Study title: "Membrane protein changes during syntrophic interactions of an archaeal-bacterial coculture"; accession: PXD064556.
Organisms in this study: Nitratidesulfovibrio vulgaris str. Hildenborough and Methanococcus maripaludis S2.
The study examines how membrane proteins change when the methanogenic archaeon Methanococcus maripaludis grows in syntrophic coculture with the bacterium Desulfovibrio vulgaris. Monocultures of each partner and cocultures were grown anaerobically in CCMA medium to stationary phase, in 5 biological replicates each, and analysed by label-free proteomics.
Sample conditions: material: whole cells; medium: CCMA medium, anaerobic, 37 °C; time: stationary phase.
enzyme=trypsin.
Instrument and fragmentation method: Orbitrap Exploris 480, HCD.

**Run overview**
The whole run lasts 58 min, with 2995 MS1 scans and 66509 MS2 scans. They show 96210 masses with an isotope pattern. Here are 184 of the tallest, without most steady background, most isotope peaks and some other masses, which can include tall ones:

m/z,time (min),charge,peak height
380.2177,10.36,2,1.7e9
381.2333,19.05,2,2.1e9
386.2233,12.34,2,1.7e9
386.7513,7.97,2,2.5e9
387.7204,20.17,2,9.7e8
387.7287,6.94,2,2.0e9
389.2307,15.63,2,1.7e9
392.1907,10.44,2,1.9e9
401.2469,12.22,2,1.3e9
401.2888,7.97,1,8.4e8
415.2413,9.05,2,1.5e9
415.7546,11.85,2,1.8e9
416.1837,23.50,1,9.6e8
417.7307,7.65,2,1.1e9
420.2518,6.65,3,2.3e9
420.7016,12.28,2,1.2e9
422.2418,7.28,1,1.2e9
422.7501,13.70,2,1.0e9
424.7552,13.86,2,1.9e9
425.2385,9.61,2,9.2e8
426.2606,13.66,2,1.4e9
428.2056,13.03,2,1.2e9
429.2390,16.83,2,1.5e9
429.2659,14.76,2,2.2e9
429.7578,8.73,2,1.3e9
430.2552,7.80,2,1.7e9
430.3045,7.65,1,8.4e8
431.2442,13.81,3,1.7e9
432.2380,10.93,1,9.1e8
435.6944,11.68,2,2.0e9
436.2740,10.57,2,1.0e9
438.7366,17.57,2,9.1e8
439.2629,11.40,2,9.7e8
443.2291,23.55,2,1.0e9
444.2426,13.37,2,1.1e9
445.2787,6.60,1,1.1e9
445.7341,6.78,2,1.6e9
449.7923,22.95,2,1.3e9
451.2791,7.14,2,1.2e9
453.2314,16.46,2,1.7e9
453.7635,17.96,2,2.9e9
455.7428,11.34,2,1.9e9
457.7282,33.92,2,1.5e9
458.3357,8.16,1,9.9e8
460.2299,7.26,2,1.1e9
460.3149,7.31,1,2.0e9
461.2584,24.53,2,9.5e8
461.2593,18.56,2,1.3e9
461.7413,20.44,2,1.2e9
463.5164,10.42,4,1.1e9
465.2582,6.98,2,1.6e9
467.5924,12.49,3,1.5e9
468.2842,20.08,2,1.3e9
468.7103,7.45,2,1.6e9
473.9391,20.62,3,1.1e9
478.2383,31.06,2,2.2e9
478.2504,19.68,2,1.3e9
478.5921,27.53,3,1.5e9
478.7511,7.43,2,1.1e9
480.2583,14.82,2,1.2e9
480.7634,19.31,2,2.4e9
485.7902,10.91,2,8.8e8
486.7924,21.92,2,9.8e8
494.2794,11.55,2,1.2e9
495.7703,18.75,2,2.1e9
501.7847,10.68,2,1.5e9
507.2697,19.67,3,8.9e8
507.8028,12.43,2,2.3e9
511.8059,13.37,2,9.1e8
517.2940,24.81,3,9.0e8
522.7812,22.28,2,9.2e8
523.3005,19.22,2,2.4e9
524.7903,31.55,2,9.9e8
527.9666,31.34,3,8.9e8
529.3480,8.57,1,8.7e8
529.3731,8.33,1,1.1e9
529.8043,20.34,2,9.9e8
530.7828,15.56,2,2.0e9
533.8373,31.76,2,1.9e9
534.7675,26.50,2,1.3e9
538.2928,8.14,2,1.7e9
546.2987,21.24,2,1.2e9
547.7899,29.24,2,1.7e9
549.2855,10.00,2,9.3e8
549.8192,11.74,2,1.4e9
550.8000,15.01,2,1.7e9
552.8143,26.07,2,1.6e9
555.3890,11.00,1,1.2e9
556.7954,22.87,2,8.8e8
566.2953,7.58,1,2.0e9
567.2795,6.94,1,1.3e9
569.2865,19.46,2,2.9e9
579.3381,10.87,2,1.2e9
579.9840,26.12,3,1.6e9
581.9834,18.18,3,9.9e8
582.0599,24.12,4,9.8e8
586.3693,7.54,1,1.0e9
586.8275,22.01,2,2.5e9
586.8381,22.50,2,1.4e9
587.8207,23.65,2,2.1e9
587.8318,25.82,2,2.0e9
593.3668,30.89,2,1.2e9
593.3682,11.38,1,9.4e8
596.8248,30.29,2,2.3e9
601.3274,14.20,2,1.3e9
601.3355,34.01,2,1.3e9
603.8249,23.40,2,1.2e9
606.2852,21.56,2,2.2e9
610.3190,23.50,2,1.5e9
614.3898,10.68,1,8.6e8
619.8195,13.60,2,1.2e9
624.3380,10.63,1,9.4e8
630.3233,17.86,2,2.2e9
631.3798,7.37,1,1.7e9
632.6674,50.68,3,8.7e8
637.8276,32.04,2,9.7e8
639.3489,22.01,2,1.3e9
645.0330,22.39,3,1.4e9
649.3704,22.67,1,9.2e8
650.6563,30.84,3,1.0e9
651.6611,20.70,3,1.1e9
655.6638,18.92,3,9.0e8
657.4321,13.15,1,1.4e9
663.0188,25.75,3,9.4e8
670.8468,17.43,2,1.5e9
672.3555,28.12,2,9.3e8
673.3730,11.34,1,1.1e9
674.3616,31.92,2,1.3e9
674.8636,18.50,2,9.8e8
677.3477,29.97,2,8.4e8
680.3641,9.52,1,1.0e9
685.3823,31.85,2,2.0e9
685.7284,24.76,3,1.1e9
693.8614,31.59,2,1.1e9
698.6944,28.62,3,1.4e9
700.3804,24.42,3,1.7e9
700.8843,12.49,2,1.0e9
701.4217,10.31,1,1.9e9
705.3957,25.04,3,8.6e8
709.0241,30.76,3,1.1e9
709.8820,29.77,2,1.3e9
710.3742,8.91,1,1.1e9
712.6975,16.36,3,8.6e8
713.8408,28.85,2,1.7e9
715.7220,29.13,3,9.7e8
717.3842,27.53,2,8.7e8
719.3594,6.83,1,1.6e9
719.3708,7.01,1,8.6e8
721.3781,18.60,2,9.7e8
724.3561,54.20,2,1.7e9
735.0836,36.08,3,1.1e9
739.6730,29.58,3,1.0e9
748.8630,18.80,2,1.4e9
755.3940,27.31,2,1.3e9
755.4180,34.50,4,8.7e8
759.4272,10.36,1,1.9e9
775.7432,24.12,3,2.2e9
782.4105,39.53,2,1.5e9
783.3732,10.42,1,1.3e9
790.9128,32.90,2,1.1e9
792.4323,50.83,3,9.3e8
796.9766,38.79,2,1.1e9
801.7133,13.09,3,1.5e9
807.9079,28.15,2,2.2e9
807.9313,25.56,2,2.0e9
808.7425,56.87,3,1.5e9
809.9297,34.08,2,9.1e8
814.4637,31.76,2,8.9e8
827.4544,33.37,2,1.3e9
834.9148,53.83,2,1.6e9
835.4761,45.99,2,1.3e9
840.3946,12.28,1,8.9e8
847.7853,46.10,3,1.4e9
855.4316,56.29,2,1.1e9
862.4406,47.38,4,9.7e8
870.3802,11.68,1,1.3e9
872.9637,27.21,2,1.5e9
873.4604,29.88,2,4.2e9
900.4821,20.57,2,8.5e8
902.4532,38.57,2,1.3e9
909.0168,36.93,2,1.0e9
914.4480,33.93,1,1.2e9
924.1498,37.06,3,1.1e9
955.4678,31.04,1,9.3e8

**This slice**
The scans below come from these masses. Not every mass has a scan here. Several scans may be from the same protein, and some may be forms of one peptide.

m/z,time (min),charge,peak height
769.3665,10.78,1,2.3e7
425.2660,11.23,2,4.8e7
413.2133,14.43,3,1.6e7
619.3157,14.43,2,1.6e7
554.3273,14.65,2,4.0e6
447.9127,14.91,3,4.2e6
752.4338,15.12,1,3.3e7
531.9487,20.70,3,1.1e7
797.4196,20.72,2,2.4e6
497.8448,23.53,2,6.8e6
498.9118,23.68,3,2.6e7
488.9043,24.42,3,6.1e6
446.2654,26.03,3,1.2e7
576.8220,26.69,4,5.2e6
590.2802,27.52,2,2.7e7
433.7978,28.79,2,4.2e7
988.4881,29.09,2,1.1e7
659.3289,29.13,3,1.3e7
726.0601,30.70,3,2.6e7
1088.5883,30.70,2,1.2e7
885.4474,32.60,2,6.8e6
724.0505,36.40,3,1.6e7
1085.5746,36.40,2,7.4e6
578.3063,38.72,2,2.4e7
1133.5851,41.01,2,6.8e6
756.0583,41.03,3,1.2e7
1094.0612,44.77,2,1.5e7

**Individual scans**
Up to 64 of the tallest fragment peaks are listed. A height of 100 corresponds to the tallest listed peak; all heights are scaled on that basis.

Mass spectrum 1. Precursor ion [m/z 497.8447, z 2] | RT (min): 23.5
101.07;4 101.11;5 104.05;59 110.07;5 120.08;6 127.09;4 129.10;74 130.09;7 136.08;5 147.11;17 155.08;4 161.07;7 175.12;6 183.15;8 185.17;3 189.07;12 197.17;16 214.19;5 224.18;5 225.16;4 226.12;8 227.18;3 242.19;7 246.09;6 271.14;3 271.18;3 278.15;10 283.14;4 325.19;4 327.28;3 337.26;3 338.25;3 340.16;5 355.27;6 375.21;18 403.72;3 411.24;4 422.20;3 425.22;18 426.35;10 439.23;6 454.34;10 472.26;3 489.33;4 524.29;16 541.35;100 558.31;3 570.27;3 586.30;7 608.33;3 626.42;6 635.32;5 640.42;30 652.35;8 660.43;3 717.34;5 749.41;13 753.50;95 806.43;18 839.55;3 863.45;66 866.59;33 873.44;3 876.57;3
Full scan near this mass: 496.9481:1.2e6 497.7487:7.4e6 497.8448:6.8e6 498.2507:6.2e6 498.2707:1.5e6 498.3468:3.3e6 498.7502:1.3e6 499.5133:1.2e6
Match: KILVPVIGR 99%
From: Valine--tRNA ligase (valS, Q72E47, Nitratidesulfovibrio vulgaris)
Identified fragments:
101.11: a1
175.12: y1
214.19: a2
224.18: b2-H2O
225.16: b2-NH3
242.19: b2
271.18: y5^2
327.28: a3
337.26: b3-H2O
338.25: b3-NH3
355.27: b3
426.35: a4
454.34: b4
489.33: p-NH3^2
541.35: y5
640.42: y6
753.50: y7
866.59: y8
Another precursor seems to contribute: MGGPQVFMK, 2+, precursor 497.75. Ions: y1 147.11, b2 189.07, b3 246.09, y2 278.15, y3 425.22, y4 524.29, b6 570.27, y5 652.35, b7 717.34, y6 749.41, y7 806.43, y8 863.45

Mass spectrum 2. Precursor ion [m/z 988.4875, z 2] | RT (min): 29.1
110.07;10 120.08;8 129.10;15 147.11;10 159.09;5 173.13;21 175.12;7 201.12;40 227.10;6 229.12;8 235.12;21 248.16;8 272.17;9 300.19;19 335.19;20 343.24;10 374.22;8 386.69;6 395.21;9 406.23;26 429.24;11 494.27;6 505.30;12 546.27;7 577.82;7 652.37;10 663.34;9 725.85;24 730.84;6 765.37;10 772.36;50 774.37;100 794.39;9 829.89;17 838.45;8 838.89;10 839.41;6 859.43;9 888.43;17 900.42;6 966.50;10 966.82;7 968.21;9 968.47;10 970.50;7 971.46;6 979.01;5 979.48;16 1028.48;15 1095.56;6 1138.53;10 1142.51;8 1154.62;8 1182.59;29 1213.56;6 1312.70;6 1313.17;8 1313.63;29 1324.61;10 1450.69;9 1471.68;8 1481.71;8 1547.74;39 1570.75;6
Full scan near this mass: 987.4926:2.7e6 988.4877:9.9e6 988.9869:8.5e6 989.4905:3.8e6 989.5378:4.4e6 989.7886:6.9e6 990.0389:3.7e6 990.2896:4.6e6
Match: TVVEPHMSEQWFVASTK 99%
From: Valine--tRNA ligase (valS, Q72E47, Nitratidesulfovibrio vulgaris)
Identified fragments:
110.07: imm H
120.08: imm F
129.10: y1-H2O
147.11: y1
159.09: imm W
173.13: a2
201.12: b2
227.10: EP internal
229.12: VE internal
235.12: PH internal
248.16: y2
300.19: b3
335.19: y3
406.23: y4
429.24: b4
505.30: y5
652.37: y6
725.85: y12^2
765.37: y13-H2O^2
774.37: y13^2
794.39: b7
829.89: y14-H2O^2
838.45: y7
838.89: y14^2
888.43: y15^2
979.48: p-H2O^2
1095.56: y9
1138.53: b10
1182.59: y10
1313.63: y11
1324.61: b11
1450.69: y12
1471.68: b12
1547.74: y13
1570.75: b13

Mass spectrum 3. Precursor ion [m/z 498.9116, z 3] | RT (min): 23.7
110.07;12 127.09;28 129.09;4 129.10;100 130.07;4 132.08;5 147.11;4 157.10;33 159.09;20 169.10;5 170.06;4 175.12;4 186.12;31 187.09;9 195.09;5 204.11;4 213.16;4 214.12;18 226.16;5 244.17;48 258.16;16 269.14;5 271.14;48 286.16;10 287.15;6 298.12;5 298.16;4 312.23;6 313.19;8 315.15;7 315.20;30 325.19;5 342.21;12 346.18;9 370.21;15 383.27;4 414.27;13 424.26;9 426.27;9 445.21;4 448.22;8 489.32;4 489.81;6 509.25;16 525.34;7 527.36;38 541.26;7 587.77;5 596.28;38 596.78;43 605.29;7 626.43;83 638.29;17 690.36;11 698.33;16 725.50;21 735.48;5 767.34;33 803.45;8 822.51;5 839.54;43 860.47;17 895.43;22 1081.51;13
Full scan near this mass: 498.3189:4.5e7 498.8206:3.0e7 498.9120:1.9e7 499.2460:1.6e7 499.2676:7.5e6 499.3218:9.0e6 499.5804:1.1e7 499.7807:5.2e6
Match: VWQWKEEYGNR 99%
From: Valine--tRNA ligase (valS, Q72E47, Nitratidesulfovibrio vulgaris)
Identified fragments:
159.09: imm W
175.12: y1
258.16: a2
286.16: b2
346.18: y3
448.22: y7^2
509.25: y4
541.26: y8^2
596.28: y9-H2O^2
596.78: y9-NH3^2
605.29: y9^2
638.29: y5
698.33: y10^2
767.34: y6
895.43: y7
1081.51: y8
Another precursor seems to contribute: GVNVVLVAPK, 2+, precursor 498.32. Ions: y1 147.11, b2 157.10, y2 244.17, b3 271.14, y3 315.20, b4 370.21, y4 414.27, y5 527.36, y6 626.43, y7 725.50, y8 839.54

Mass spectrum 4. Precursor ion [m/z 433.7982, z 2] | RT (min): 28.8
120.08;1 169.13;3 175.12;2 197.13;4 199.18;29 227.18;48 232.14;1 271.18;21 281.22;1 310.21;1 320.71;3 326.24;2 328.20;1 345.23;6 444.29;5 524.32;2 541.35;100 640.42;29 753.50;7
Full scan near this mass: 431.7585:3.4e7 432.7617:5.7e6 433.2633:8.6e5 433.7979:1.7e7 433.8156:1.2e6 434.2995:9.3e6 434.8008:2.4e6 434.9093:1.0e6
Compared with scan 1, the neutral mass is about 128.09 Da lighter. Recurring here: scan 1's y1, y5, y5^2, y6 and y7. Moved by the same mass: scan 1's b3 to 227.18 (b2 here), b4 to 326.24 (b3 here).
Match: ILVPVIGR 99%
From: Valine--tRNA ligase (valS, Q72E47, Nitratidesulfovibrio vulgaris)
Identified fragments:
169.13: VP-CO internal
175.12: y1
197.13: VP internal
199.18: a2
227.18: b2
232.14: y2
271.18: y5^2
310.21: LVP internal
320.71: y6^2
326.24: b3
328.20: y3-NH3
345.23: y3
444.29: y4
524.32: y5-NH3
541.35: y5
640.42: y6
753.50: y7

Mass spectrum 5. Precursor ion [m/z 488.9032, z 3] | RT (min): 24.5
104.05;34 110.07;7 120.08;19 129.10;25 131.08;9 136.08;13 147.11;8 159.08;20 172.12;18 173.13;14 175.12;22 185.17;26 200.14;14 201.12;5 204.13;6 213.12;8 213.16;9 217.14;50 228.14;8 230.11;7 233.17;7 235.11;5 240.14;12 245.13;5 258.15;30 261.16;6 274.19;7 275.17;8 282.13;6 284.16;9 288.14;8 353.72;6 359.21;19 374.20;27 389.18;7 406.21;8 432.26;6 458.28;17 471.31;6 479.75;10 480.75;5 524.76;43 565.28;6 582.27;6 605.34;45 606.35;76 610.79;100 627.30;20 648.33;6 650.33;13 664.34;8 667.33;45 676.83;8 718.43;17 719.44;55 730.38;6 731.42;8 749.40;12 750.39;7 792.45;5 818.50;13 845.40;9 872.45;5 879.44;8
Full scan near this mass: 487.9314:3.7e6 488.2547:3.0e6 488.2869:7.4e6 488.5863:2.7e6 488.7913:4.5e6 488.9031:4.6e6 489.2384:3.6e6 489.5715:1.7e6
Match: MLGDSVDWTRER 95%
From: Valine--tRNA ligase (valS, Q72E47, Nitratidesulfovibrio vulgaris)
Identified fragments:
104.05: imm M
175.12: y1
217.14: a2
245.13: b2
374.20: y5^2
524.76: y8^2
582.27: y9^2
610.79: y10^2
667.33: y11^2
845.40: y6-NH3

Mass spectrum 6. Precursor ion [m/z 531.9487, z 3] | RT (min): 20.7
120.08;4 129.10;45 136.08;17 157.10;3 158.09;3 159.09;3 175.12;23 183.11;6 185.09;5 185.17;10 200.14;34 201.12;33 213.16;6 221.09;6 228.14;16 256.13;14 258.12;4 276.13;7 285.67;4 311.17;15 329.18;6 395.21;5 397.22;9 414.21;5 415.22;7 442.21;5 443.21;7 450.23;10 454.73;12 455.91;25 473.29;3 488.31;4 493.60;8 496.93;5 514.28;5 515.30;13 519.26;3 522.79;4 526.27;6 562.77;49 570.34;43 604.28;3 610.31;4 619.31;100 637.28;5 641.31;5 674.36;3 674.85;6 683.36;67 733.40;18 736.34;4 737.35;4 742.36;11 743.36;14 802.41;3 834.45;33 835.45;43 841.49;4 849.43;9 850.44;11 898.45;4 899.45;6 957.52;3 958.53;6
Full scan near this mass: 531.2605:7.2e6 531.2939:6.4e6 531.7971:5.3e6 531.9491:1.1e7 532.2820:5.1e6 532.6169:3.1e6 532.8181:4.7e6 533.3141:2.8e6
Match: DIKLSEDRIEGYR 99%
From: Valine--tRNA ligase (valS, Q72E47, Nitratidesulfovibrio vulgaris)
Identified fragments:
136.08: imm Y
158.09: y1-NH3
175.12: y1
201.12: a2
395.21: y3
397.22: y6^2
454.73: y7^2
455.91: y11^3
493.60: y12^3
519.26: y8^2
526.27: p-NH3^3
562.77: y9^2
610.31: y10-H2O^2
619.31: y10^2
674.36: y11-H2O^2
674.85: y11-NH3^2
683.36: y11^2
Another precursor seems to contribute: NLTYPGQIR, 2+, precursor 531.29. Ions: b2 228.14, b3 329.18, y4 473.29, y5 570.34, y6 733.40, y7 834.45

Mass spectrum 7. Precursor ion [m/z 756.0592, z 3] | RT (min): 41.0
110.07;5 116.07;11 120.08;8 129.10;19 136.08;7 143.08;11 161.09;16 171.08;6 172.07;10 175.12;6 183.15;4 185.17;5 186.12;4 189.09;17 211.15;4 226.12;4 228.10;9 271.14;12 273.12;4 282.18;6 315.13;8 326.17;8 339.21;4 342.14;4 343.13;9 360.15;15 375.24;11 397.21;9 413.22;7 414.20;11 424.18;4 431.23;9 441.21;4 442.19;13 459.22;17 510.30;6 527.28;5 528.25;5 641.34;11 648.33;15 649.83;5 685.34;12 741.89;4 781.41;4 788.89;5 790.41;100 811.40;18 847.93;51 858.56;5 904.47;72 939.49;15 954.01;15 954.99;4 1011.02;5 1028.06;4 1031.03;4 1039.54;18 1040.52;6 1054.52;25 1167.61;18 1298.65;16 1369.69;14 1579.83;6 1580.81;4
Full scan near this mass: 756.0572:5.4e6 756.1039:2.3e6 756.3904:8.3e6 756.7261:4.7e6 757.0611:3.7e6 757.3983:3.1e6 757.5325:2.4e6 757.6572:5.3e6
Match: STGNVIDPLAMIDKYGTDSLR 99%
From: Valine--tRNA ligase (valS, Q72E47, Nitratidesulfovibrio vulgaris)
Identified fragments:
136.08: imm Y
161.09: a2
171.08: b2-H2O
172.07: GN internal
175.12: y1
183.15: PL-CO internal
189.09: b2
211.15: PL internal
228.10: b3-H2O
271.14: GNV internal
273.12: TGN internal
282.18: PLA internal
326.17: IDP internal
342.14: b4-H2O
343.13: b4-NH3
360.15: b4
375.24: y3
397.21: DPLA internal
413.22: PLAM internal
431.23: a5
441.21: b5-H2O
442.19: b5-NH3
459.22: b5
641.34: PLAMID internal
648.33: y6
649.83: y11^2
685.34: y12^2
741.89: y13^2
781.41: y14-H2O^2
790.41: y14^2
811.40: y7
847.93: y15^2
904.47: y16^2
939.49: y8
954.01: y17^2
1011.02: y18^2
1031.03: y19-NH3^2
1039.54: y19^2
1054.52: y9
1167.61: y10
1298.65: y11
1369.69: y12
1579.83: y14

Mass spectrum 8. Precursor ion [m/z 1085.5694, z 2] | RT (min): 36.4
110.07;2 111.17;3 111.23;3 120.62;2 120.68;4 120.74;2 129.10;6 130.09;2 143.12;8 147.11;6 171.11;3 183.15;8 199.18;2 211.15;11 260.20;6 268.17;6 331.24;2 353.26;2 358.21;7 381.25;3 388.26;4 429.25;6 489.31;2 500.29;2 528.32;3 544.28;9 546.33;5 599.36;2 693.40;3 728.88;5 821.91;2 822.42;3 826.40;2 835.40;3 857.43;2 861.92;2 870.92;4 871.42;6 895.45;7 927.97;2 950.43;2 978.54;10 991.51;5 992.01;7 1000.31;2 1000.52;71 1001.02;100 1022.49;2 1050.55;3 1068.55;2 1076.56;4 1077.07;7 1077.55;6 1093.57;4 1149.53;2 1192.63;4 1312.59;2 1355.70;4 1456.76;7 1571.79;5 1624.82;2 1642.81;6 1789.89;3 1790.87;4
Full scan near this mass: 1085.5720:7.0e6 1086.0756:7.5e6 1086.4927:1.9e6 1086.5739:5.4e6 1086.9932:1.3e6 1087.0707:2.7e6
Match: AVPLFADTYVDREFGTGALK 99%
From: Valine--tRNA ligase (valS, Q72E47, Nitratidesulfovibrio vulgaris)
Identified fragments:
129.10: y1-H2O
130.09: y1-NH3
143.12: a2
147.11: y1
171.11: b2
183.15: PL-CO internal
211.15: PL internal
260.20: y2
268.17: b3
331.24: y3
353.26: a4
358.21: PLF internal
381.25: b4
388.26: y4
429.25: PLFA internal
489.31: y5
528.32: b5
544.28: PLFAD internal
546.33: y6
599.36: b6
693.40: y7
728.88: y13^2
821.91: y15^2
822.42: y15^2 iso1
895.45: y16^2
978.54: y9
991.51: y18-H2O^2
992.01: y18-NH3^2
1000.52: y18^2
1001.02: y18^2 iso1
1076.56: p-H2O^2
1077.07: p-NH3^2
1077.55: b10
1093.57: y10
1192.63: y11
1355.70: y12
1456.76: y13
1571.79: y14
1624.82: b14
1642.81: y15
1789.89: y16

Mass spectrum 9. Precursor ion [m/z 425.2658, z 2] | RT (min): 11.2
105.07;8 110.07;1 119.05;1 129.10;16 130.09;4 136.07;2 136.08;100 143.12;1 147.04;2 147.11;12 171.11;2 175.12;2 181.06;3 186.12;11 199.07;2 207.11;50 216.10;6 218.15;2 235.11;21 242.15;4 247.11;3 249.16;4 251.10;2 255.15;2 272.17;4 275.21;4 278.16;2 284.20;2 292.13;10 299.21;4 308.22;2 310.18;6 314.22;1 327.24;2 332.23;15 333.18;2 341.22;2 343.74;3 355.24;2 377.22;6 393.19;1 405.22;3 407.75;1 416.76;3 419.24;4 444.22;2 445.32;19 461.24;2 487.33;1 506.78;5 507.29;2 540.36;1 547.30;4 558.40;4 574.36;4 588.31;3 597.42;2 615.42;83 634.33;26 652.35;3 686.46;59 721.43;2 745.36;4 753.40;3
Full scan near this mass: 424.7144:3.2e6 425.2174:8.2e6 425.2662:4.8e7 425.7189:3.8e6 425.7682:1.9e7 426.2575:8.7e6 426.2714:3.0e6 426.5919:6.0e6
Match: YAGLIGKK 99%
From: Valine--tRNA ligase (valS, Q72E47, Nitratidesulfovibrio vulgaris)
Identified fragments:
129.10: y1-H2O
130.09: y1-NH3
136.08: imm Y
143.12: GL-CO internal
147.11: y1
171.11: GL internal
186.12: GK internal
207.11: a2
235.11: b2
242.15: AGL internal
275.21: y2
284.20: GLI internal
292.13: b3
299.21: IGK internal
308.22: y6^2
314.22: y3-H2O
332.23: y3
341.22: GLIG internal
343.74: y7^2
355.24: AGLI internal
377.22: a4
405.22: b4
416.76: p-NH3^2
445.32: y4
558.40: y5
615.42: y6
686.46: y7

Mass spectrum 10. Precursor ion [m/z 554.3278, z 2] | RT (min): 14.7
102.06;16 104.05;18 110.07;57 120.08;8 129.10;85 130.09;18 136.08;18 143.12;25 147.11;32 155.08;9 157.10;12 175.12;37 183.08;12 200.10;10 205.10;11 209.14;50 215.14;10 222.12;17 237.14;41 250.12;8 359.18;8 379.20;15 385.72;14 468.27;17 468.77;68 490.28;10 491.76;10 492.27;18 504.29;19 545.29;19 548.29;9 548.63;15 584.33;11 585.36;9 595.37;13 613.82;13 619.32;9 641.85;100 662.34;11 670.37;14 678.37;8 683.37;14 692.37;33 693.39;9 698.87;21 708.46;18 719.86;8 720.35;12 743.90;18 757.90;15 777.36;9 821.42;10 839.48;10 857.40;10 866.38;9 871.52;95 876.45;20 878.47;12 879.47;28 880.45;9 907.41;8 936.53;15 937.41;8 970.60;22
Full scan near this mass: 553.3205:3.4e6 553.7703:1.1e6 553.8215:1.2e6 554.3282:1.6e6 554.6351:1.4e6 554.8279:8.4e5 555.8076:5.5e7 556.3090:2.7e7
Match: HVYLHALVR 99%
From: Valine--tRNA ligase (valS, Q72E47, Nitratidesulfovibrio vulgaris)
Identified fragments:
110.07: imm H
136.08: imm Y
175.12: y1
209.14: a2
237.14: b2
595.37: y5
708.46: y6
871.52: y7
970.60: y8

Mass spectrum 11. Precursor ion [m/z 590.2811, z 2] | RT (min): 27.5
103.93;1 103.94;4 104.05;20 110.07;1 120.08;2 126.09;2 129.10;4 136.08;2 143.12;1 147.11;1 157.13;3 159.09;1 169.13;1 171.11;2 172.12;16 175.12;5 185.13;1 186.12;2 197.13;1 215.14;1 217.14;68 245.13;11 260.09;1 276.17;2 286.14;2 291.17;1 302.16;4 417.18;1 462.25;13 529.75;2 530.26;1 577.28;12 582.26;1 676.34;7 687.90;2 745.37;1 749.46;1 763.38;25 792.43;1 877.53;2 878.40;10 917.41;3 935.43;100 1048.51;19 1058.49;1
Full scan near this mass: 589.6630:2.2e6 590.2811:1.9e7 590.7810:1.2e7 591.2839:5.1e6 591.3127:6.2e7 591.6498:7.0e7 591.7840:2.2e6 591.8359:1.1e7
Match: MLGDSVDWTR 99%
From: Valine--tRNA ligase (valS, Q72E47, Nitratidesulfovibrio vulgaris)
Identified fragments:
104.05: imm M
143.12: LG-CO internal
159.09: imm W
171.11: LG internal
175.12: y1
217.14: a2
245.13: b2
260.09: GDS internal
276.17: y2
286.14: LGD internal
302.16: b3
417.18: b4
462.25: y3
577.28: y4
676.34: y5
745.37: y6-H2O
763.38: y6
878.40: y7
917.41: y8-H2O
935.43: y8
1048.51: y9

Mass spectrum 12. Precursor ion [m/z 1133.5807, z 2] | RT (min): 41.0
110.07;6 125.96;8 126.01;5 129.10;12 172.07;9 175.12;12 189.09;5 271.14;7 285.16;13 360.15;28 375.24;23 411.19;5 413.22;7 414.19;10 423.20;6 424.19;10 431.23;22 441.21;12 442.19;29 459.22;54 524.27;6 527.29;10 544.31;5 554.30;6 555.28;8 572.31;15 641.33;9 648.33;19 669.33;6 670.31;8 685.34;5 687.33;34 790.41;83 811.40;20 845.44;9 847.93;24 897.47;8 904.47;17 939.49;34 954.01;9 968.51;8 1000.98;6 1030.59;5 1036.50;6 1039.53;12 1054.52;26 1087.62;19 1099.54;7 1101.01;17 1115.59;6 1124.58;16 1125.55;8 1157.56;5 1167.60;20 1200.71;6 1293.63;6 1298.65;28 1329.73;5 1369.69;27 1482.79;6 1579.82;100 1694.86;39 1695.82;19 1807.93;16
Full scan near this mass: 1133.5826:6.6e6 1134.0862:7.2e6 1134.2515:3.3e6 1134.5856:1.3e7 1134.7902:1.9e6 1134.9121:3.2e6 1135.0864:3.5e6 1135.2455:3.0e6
The same neutral mass as scan 7, in a different charge state and at about the same time. Shared peaks include scan 7's y12, y12^2, y14, y14^2, y15^2, y16^2, y17^2 and y19^2.
Match: STGNVIDPLAMIDKYGTDSLR 99%
From: Valine--tRNA ligase (valS, Q72E47, Nitratidesulfovibrio vulgaris)
Identified fragments:
172.07: GN internal
175.12: y1
189.09: b2
271.14: GNV internal
360.15: b4
375.24: y3
413.22: PLAM internal
431.23: a5
441.21: b5-H2O
442.19: b5-NH3
459.22: b5
544.31: a6
554.30: b6-H2O
555.28: b6-NH3
572.31: b6
641.33: PLAMID internal
648.33: y6
669.33: b7-H2O
670.31: b7-NH3
685.34: y12^2
687.33: b7
790.41: y14^2
811.40: y7
847.93: y15^2
897.47: b9
904.47: y16^2
939.49: y8
954.01: y17^2
968.51: b10
1039.53: y19^2
1054.52: y9
1124.58: p-H2O^2
1167.60: y10
1298.65: y11
1369.69: y12
1579.82: y14
1694.86: y15
1807.93: y16

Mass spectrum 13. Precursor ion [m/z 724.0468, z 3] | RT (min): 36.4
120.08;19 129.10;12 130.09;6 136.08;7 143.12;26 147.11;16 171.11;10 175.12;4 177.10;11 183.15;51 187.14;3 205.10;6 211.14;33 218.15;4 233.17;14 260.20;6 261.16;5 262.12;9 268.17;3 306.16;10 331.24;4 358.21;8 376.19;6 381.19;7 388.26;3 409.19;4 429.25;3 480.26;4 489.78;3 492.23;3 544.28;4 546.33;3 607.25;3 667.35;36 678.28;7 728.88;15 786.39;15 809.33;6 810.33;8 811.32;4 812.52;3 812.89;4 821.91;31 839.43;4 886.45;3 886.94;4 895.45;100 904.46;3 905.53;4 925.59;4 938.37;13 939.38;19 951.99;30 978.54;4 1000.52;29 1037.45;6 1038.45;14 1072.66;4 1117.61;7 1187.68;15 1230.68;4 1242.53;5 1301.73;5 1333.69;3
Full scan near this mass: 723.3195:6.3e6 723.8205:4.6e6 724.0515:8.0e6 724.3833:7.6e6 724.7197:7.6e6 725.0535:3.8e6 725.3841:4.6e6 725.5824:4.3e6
The same neutral mass as scan 8, at another charge and at about the same time. Recurring here: that scan's y3, y4, y6, y9, y13^2, y15^2, y16^2 and y18^2.
Match: AVPLFADTYVDREFGTGALK 99%
From: Valine--tRNA ligase (valS, Q72E47, Nitratidesulfovibrio vulgaris)
Identified fragments:
120.08: imm F
129.10: y1-H2O
130.09: y1-NH3
136.08: imm Y
143.12: a2
147.11: y1
171.11: b2
183.15: PL-CO internal
211.14: PL internal
233.17: LF-CO internal
260.20: y2
261.16: LF internal
268.17: b3
331.24: y3
358.21: PLF internal
388.26: y4
429.25: PLFA internal
489.78: y9^2
544.28: PLFAD internal
546.33: y6
667.35: y18^3
728.88: y13^2
786.39: y14^2
821.91: y15^2
886.94: y16-NH3^2
895.45: y16^2
951.99: y17^2
978.54: y9
1000.52: y18^2
Another precursor seems to contribute: GFGFVEMADADMR, 2+, precursor 723.32. Ions: y1 175.12, b2 205.10, b3 262.12, y2 306.16, b4 409.19, y4 492.23, y7 809.33, y8 938.37, y9 1037.45

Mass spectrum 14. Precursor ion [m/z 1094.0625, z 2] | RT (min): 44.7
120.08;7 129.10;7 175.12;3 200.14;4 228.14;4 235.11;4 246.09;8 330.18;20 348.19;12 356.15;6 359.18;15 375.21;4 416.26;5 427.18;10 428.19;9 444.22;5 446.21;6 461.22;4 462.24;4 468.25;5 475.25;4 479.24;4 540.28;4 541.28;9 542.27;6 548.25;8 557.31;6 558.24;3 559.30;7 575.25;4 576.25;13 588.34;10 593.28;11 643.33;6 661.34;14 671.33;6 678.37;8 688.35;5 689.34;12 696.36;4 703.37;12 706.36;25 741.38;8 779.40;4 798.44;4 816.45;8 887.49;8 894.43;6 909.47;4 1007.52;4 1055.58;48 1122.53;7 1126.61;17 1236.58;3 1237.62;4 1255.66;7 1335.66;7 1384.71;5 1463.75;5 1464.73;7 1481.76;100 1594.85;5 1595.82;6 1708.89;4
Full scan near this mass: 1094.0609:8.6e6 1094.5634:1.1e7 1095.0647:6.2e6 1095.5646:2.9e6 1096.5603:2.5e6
Match: FSLMNLPEEAPAALDLDNVK 99%
From: Valine--tRNA ligase (valS, Q72E47, Nitratidesulfovibrio vulgaris)
Identified fragments:
120.08: imm F
129.10: y1-H2O
200.14: NL-CO internal
228.14: NL internal
235.11: b2
246.09: MN internal
330.18: b3-H2O
348.19: b3
356.15: PEE internal
359.18: LMN internal
427.18: PEEA internal
446.21: SLMN internal
461.22: b4-H2O
468.25: PAALD internal
475.25: y4
479.24: b4
576.25: b5-NH3
588.34: y5
593.28: b5
678.37: a6
688.35: b6-H2O
689.34: b6-NH3
703.37: y6
706.36: b6
741.38: y14^2
798.44: y7-H2O
816.45: y7
887.49: y8
1055.58: y10
1126.61: y11
1255.66: y12
1384.71: y13
1463.75: y14-H2O
1464.73: y14-NH3
1481.76: y14
1594.85: y15
1708.89: y16

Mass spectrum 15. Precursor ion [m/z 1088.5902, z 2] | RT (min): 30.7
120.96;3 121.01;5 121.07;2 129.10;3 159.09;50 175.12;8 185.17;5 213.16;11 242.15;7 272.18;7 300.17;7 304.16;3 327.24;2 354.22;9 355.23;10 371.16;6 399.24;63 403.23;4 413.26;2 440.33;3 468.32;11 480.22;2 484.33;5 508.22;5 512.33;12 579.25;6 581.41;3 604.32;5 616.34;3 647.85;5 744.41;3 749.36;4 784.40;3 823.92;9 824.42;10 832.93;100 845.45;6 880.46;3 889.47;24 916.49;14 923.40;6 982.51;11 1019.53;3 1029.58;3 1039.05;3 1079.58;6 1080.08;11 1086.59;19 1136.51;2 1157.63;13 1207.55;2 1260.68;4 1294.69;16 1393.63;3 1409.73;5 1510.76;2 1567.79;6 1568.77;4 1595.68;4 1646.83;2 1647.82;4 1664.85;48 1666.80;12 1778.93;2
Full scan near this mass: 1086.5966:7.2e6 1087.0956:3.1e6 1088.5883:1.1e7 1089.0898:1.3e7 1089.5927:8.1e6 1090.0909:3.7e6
Match: VLWLPGTDHAGIATQNVVER 99%
From: Valine--tRNA ligase (valS, Q72E47, Nitratidesulfovibrio vulgaris)
Identified fragments:
159.09: imm W
175.12: y1
185.17: a2
213.16: b2
242.15: AGI internal
272.18: LW-CO internal
300.17: LW internal
304.16: y2
371.16: PGTD internal
399.24: b3
403.23: y3
413.26: LWL internal
484.33: a4
508.22: PGTDH internal
512.33: b4
579.25: PGTDHA internal
616.34: y5
647.85: y12^2
744.41: y6
784.40: y15^2
823.92: y16-H2O^2
824.42: y16-NH3^2
832.93: y16^2
845.45: y7
880.46: y17-H2O^2
889.47: y17^2
916.49: y8
982.51: y18^2
1019.53: b9
1029.58: y9
1039.05: y19^2
1079.58: p-H2O^2
1080.08: p-NH3^2
1086.59: y10
1157.63: y11
1260.68: b12
1294.69: y12
1409.73: y13
1510.76: y14
1567.79: y15
1646.83: y16-H2O
1647.82: y16-NH3
1664.85: y16

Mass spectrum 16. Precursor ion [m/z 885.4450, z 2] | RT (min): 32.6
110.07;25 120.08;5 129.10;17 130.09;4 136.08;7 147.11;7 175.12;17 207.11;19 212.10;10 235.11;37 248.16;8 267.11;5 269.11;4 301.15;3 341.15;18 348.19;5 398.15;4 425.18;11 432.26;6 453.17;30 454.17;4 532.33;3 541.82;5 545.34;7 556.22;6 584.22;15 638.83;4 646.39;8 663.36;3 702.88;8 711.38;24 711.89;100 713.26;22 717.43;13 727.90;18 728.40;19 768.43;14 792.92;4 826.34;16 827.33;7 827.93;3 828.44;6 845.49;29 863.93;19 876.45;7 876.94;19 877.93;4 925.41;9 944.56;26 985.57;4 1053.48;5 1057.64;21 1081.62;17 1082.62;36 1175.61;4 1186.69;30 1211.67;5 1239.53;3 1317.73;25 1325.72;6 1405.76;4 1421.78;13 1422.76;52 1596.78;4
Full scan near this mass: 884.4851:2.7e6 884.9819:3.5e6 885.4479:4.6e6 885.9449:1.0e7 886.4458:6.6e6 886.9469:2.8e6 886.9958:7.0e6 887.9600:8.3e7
Match: DAEHMELVQATISAVR 90%
From: Valine--tRNA ligase (valS, Q72E47, Nitratidesulfovibrio vulgaris)
Identified fragments:
110.07: imm H
175.12: y1
301.15: QAT internal
398.15: EHM internal
425.18: a4
432.26: y4
453.17: b4
545.34: y5
556.22: a5
584.22: b5
646.39: y6
713.26: b6
717.43: y7
727.90: y13^2
728.40: y13^2 iso1
826.34: b7
827.93: y15^2
845.49: y8
876.45: p-H2O^2
876.94: p-NH3^2
925.41: b8
944.56: y9
1053.48: b9
1057.64: y10
1186.69: y11
1317.73: y12

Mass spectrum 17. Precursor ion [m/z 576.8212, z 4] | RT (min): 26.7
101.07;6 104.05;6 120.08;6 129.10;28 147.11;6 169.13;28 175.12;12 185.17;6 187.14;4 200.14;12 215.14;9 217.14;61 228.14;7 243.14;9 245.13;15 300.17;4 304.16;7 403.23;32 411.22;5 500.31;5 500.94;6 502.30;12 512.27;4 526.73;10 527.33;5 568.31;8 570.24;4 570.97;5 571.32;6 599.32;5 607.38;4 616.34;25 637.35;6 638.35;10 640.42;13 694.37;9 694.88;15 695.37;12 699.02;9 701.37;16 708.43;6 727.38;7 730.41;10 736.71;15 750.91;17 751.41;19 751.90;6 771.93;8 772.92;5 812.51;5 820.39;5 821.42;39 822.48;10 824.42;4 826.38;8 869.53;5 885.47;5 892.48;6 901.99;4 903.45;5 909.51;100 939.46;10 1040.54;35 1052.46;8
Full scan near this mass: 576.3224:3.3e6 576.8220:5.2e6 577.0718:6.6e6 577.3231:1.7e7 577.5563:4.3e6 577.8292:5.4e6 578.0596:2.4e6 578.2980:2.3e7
Compared with scan 15, this peptide measures about 128.09 Da heavier. The peaks in common include that scan's y1, y2, y3 and y5. Moved by the same mass: that scan's b3 to 527.33 (b4 here), b4 to 640.42 (b5 here).
Match: KVLWLPGTDHAGIATQNVVER 99%
From: Valine--tRNA ligase (valS, Q72E47, Nitratidesulfovibrio vulgaris)
Identified fragments:
101.07: imm Q
175.12: y1
304.16: y2
403.23: y3
502.30: y4
527.33: b4
599.32: y5-NH3
616.34: y5
638.35: b12^2
640.42: b5
727.38: y6-NH3
730.41: b14^2
771.93: b15-H2O^2
824.42: y16-NH3^2
901.99: b17^2

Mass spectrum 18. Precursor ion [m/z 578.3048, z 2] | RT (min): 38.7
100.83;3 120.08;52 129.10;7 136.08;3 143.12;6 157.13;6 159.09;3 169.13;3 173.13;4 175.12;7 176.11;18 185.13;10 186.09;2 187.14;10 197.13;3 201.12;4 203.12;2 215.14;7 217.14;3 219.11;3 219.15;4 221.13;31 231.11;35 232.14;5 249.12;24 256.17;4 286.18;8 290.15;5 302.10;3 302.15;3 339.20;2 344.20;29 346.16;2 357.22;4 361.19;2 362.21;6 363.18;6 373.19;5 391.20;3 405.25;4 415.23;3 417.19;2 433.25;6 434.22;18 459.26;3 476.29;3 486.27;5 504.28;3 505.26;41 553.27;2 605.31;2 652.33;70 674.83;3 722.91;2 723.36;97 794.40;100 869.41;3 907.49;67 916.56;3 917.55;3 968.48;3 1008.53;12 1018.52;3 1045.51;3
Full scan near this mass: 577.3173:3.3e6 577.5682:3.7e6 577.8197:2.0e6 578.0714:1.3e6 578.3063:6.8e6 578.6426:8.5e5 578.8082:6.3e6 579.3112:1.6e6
Match: FTLAAFAAMGR 99%
From: Valine--tRNA ligase (valS, Q72E47, Nitratidesulfovibrio vulgaris)
Identified fragments:
120.08: imm F
157.13: LA-CO internal
175.12: y1
185.13: LA internal
187.14: TL-CO internal
197.13: TL-H2O internal
215.14: TL internal
219.11: AF internal
221.13: a2
231.11: b2-H2O
232.14: y2
249.12: b2
256.17: LAA internal
286.18: TLA internal
290.15: AAF internal
344.20: b3-H2O
346.16: y3-NH3
357.22: TLAA internal
361.19: AAFA internal
362.21: b3
363.18: y3
405.25: a4
415.23: b4-H2O
417.19: y4-NH3
433.25: b4
434.22: y4
476.29: a5
486.27: b5-H2O
504.28: b5
505.26: y5
652.33: y6
723.36: y7
794.40: y8
907.49: y9
1008.53: y10

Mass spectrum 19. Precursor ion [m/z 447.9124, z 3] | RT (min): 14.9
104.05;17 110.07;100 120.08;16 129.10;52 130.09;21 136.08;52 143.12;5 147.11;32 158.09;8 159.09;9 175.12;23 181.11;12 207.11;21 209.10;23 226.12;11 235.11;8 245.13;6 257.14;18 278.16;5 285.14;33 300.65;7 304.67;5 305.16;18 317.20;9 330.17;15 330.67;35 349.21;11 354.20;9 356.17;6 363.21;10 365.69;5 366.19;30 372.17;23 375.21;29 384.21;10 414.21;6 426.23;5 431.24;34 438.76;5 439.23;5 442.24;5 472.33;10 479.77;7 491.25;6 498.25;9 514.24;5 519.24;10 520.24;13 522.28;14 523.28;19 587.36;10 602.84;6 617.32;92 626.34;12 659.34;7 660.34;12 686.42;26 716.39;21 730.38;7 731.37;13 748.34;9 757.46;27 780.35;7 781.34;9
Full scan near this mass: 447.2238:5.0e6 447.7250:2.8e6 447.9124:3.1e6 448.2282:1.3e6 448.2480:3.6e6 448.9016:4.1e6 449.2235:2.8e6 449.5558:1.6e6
Match: HFVNKVWNAAR 99%
From: Valine--tRNA ligase (valS, Q72E47, Nitratidesulfovibrio vulgaris)
Identified fragments:
110.07: imm H
120.08: imm F
158.09: y1-NH3
159.09: imm W
175.12: y1
257.14: a2
285.14: b2
300.65: y5-NH3^2
304.67: b5-H2O^2
305.16: b5-NH3^2
317.20: y3
354.20: b6-H2O^2
363.21: b6^2
366.19: b3-H2O
384.21: b3
414.21: y4-NH3
431.24: y4
442.24: p-NH3^3
479.77: y8^2
498.25: b4
602.84: y10^2
617.32: y5
626.34: b5
716.39: y6
Another precursor seems to contribute: YAHFPMK, 2+, precursor 447.22. Ions: y1 147.11, b2 235.11, y2 278.16, b3 372.17, y3 375.21, b4 519.24, y4 522.28, y5 659.34

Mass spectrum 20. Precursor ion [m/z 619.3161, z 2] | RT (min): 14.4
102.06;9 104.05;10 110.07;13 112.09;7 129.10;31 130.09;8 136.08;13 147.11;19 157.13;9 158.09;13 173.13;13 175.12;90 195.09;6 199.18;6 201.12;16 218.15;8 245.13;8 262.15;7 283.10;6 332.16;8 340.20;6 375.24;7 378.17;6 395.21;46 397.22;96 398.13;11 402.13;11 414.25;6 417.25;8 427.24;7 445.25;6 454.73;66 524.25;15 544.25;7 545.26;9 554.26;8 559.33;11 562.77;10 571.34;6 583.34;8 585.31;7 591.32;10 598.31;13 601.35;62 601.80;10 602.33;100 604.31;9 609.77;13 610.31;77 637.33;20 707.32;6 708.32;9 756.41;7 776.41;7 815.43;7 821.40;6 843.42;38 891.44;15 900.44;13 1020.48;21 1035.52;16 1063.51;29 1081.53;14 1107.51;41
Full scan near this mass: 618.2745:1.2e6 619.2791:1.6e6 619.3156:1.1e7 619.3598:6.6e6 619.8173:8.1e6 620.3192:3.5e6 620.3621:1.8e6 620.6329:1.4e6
Against scan 6, this peptide measures about 356.21 Da lighter. Recurring here: scan 6's y1, y3, y6^2, y7^2 and y9^2.
Match: LSEDRIEGYR 99%
From: Valine--tRNA ligase (valS, Q72E47, Nitratidesulfovibrio vulgaris)
Identified fragments:
102.06: imm E
112.09: imm R-NH3
136.08: imm Y
158.09: y1-NH3
173.13: a2
175.12: y1
201.12: b2
395.21: y3
397.22: y6^2
454.73: y7^2
524.25: y4
554.26: y9-NH3^2
562.77: y9^2
610.31: p-H2O^2
637.33: y5
776.41: y6-NH3
815.43: a7
843.42: b7
891.44: y7-NH3
900.44: b8
1020.48: y8-NH3
1035.52: a9
1063.51: b9
1107.51: y9-NH3

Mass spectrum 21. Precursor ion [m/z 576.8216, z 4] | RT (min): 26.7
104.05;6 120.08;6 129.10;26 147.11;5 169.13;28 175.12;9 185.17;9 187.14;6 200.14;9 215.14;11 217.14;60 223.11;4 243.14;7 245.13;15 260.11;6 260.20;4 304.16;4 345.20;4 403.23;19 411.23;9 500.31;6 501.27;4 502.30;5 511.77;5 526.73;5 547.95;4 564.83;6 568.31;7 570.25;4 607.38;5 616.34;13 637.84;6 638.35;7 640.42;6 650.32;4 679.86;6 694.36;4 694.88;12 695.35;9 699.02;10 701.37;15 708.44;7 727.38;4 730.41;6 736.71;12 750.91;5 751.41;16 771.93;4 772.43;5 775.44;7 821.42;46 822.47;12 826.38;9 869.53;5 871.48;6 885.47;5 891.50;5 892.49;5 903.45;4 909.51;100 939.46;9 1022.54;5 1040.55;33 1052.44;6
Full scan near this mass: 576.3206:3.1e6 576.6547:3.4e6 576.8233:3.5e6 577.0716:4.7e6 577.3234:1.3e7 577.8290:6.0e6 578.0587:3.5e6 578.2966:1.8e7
Same precursor as scan 17 and at about the same time. The peaks in common include that scan's b5, b12^2, b14^2, y1, y2, y3, y4 and y5.
Match: KVLWLPGTDHAGIATQNVVER 90%
From: Valine--tRNA ligase (valS, Q72E47, Nitratidesulfovibrio vulgaris)
Identified fragments:
175.12: y1
243.14: y4-NH3^2
304.16: y2
403.23: y3
502.30: y4
616.34: y5
638.35: b12^2
640.42: b5
727.38: y6-NH3
730.41: b14^2
771.93: b15-H2O^2
772.43: b15-NH3^2

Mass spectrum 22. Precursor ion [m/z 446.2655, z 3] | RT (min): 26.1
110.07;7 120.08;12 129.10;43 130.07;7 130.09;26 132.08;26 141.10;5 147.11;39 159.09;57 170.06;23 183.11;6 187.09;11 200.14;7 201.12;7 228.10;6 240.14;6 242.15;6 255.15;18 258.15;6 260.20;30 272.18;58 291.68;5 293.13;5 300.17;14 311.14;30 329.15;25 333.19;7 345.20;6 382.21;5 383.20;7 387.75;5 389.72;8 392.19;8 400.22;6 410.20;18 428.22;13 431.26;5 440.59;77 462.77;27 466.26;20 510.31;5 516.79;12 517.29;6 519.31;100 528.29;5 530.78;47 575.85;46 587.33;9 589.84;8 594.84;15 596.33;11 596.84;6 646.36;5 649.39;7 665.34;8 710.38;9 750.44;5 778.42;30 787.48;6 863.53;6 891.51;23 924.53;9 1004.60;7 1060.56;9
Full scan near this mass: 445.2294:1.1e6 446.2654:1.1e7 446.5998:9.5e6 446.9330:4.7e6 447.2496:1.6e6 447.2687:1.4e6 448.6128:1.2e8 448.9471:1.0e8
Match: WILHRLEELK 99%
From: Valine--tRNA ligase (valS, Q72E47, Nitratidesulfovibrio vulgaris)
Identified fragments:
110.07: imm H
129.10: y1-H2O
130.09: y1-NH3
147.11: y1
159.09: imm W
260.20: y2
272.18: a2
300.17: b2
345.20: b5-NH3^2
440.59: p-NH3^3
462.77: y7^2
466.26: b7-NH3^2
510.31: y8-H2O^2
519.31: y8^2
530.78: b8-NH3^2
575.85: y9^2
587.33: b9-NH3^2
924.53: y7
1060.56: b8-NH3

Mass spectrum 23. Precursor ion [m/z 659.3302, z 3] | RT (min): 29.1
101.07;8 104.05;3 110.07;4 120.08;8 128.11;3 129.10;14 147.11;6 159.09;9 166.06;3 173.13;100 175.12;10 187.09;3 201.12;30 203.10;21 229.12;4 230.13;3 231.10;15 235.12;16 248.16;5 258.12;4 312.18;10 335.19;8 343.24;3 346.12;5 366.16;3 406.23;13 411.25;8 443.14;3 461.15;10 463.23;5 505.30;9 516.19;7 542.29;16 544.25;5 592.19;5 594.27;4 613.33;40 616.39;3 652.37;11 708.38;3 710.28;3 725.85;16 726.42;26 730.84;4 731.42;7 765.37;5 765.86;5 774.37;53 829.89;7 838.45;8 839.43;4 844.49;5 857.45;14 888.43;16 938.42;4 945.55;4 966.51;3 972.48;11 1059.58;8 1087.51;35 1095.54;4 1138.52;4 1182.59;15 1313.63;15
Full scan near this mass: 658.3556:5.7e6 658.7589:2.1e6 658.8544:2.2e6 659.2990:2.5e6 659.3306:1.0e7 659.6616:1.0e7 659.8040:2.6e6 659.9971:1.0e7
Same neutral mass as scan 2, in a different charge state and at about the same time. The peaks in common include scan 2's y6, y7, y9, y10, y11, y12^2, y13^2 and y15^2.
Match: TVVEPHMSEQWFVASTK 99%
From: Valine--tRNA ligase (valS, Q72E47, Nitratidesulfovibrio vulgaris)
Identified fragments:
101.07: imm Q
104.05: imm M
110.07: imm H
120.08: imm F
129.10: y1-H2O
147.11: y1
173.13: a2
201.12: b2
229.12: VE internal
235.12: PH internal
248.16: y2
335.19: y3
366.16: PHM internal
406.23: y4
463.23: VEPH internal
505.30: y5
652.37: y6
725.85: y12^2
765.37: y13-H2O^2
765.86: y13-NH3^2
774.37: y13^2
829.89: y14-H2O^2
838.45: y7
888.43: y15^2
966.51: y8
1095.54: y9
1138.52: b10
1182.59: y10
1313.63: y11

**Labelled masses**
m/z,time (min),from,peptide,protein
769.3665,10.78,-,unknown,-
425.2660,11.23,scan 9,YAGLIGKK,valS
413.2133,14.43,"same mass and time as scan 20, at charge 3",LSEDRIEGYR,valS
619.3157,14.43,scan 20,LSEDRIEGYR,valS
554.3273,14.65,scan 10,HVYLHALVR,valS
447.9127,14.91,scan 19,HFVNKVWNAAR,valS
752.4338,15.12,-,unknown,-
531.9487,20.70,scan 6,DIKLSEDRIEGYR,valS
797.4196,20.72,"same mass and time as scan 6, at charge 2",DIKLSEDRIEGYR,valS
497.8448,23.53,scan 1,KILVPVIGR,valS
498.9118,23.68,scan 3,VWQWKEEYGNR,valS
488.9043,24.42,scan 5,MLGDSVDWTRER,valS
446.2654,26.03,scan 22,WILHRLEELK,valS
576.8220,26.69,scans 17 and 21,KVLWLPGTDHAGIATQNVVER,valS
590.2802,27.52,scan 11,MLGDSVDWTR,valS
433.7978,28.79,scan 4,ILVPVIGR,valS
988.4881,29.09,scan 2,TVVEPHMSEQWFVASTK,valS
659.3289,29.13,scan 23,TVVEPHMSEQWFVASTK,valS
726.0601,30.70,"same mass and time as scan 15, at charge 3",VLWLPGTDHAGIATQNVVER,valS
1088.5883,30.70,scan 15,VLWLPGTDHAGIATQNVVER,valS
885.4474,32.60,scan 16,DAEHMELVQATISAVR,valS
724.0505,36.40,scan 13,AVPLFADTYVDREFGTGALK,valS
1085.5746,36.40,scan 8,AVPLFADTYVDREFGTGALK,valS
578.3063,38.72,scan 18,FTLAAFAAMGR,valS
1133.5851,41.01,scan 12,STGNVIDPLAMIDKYGTDSLR,valS
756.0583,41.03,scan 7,STGNVIDPLAMIDKYGTDSLR,valS
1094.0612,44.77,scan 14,FSLMNLPEEAPAALDLDNVK,valS

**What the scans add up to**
- Scans 1, 2, 3, 4, 5, 6, 7, 8, 9, 10, 11, 12, 13, 14, 15, 16, 17, 18, 19, 20, 21, 22 and 23: 19 peptides of Valine--tRNA ligase (valS, Q72E47, Nitratidesulfovibrio vulgaris). These scans cover residues 77-97, 118-128, 135-146, 240-275, 352-368, 511-519, 529-604, 610-619 and 723-738 of its 884 residues.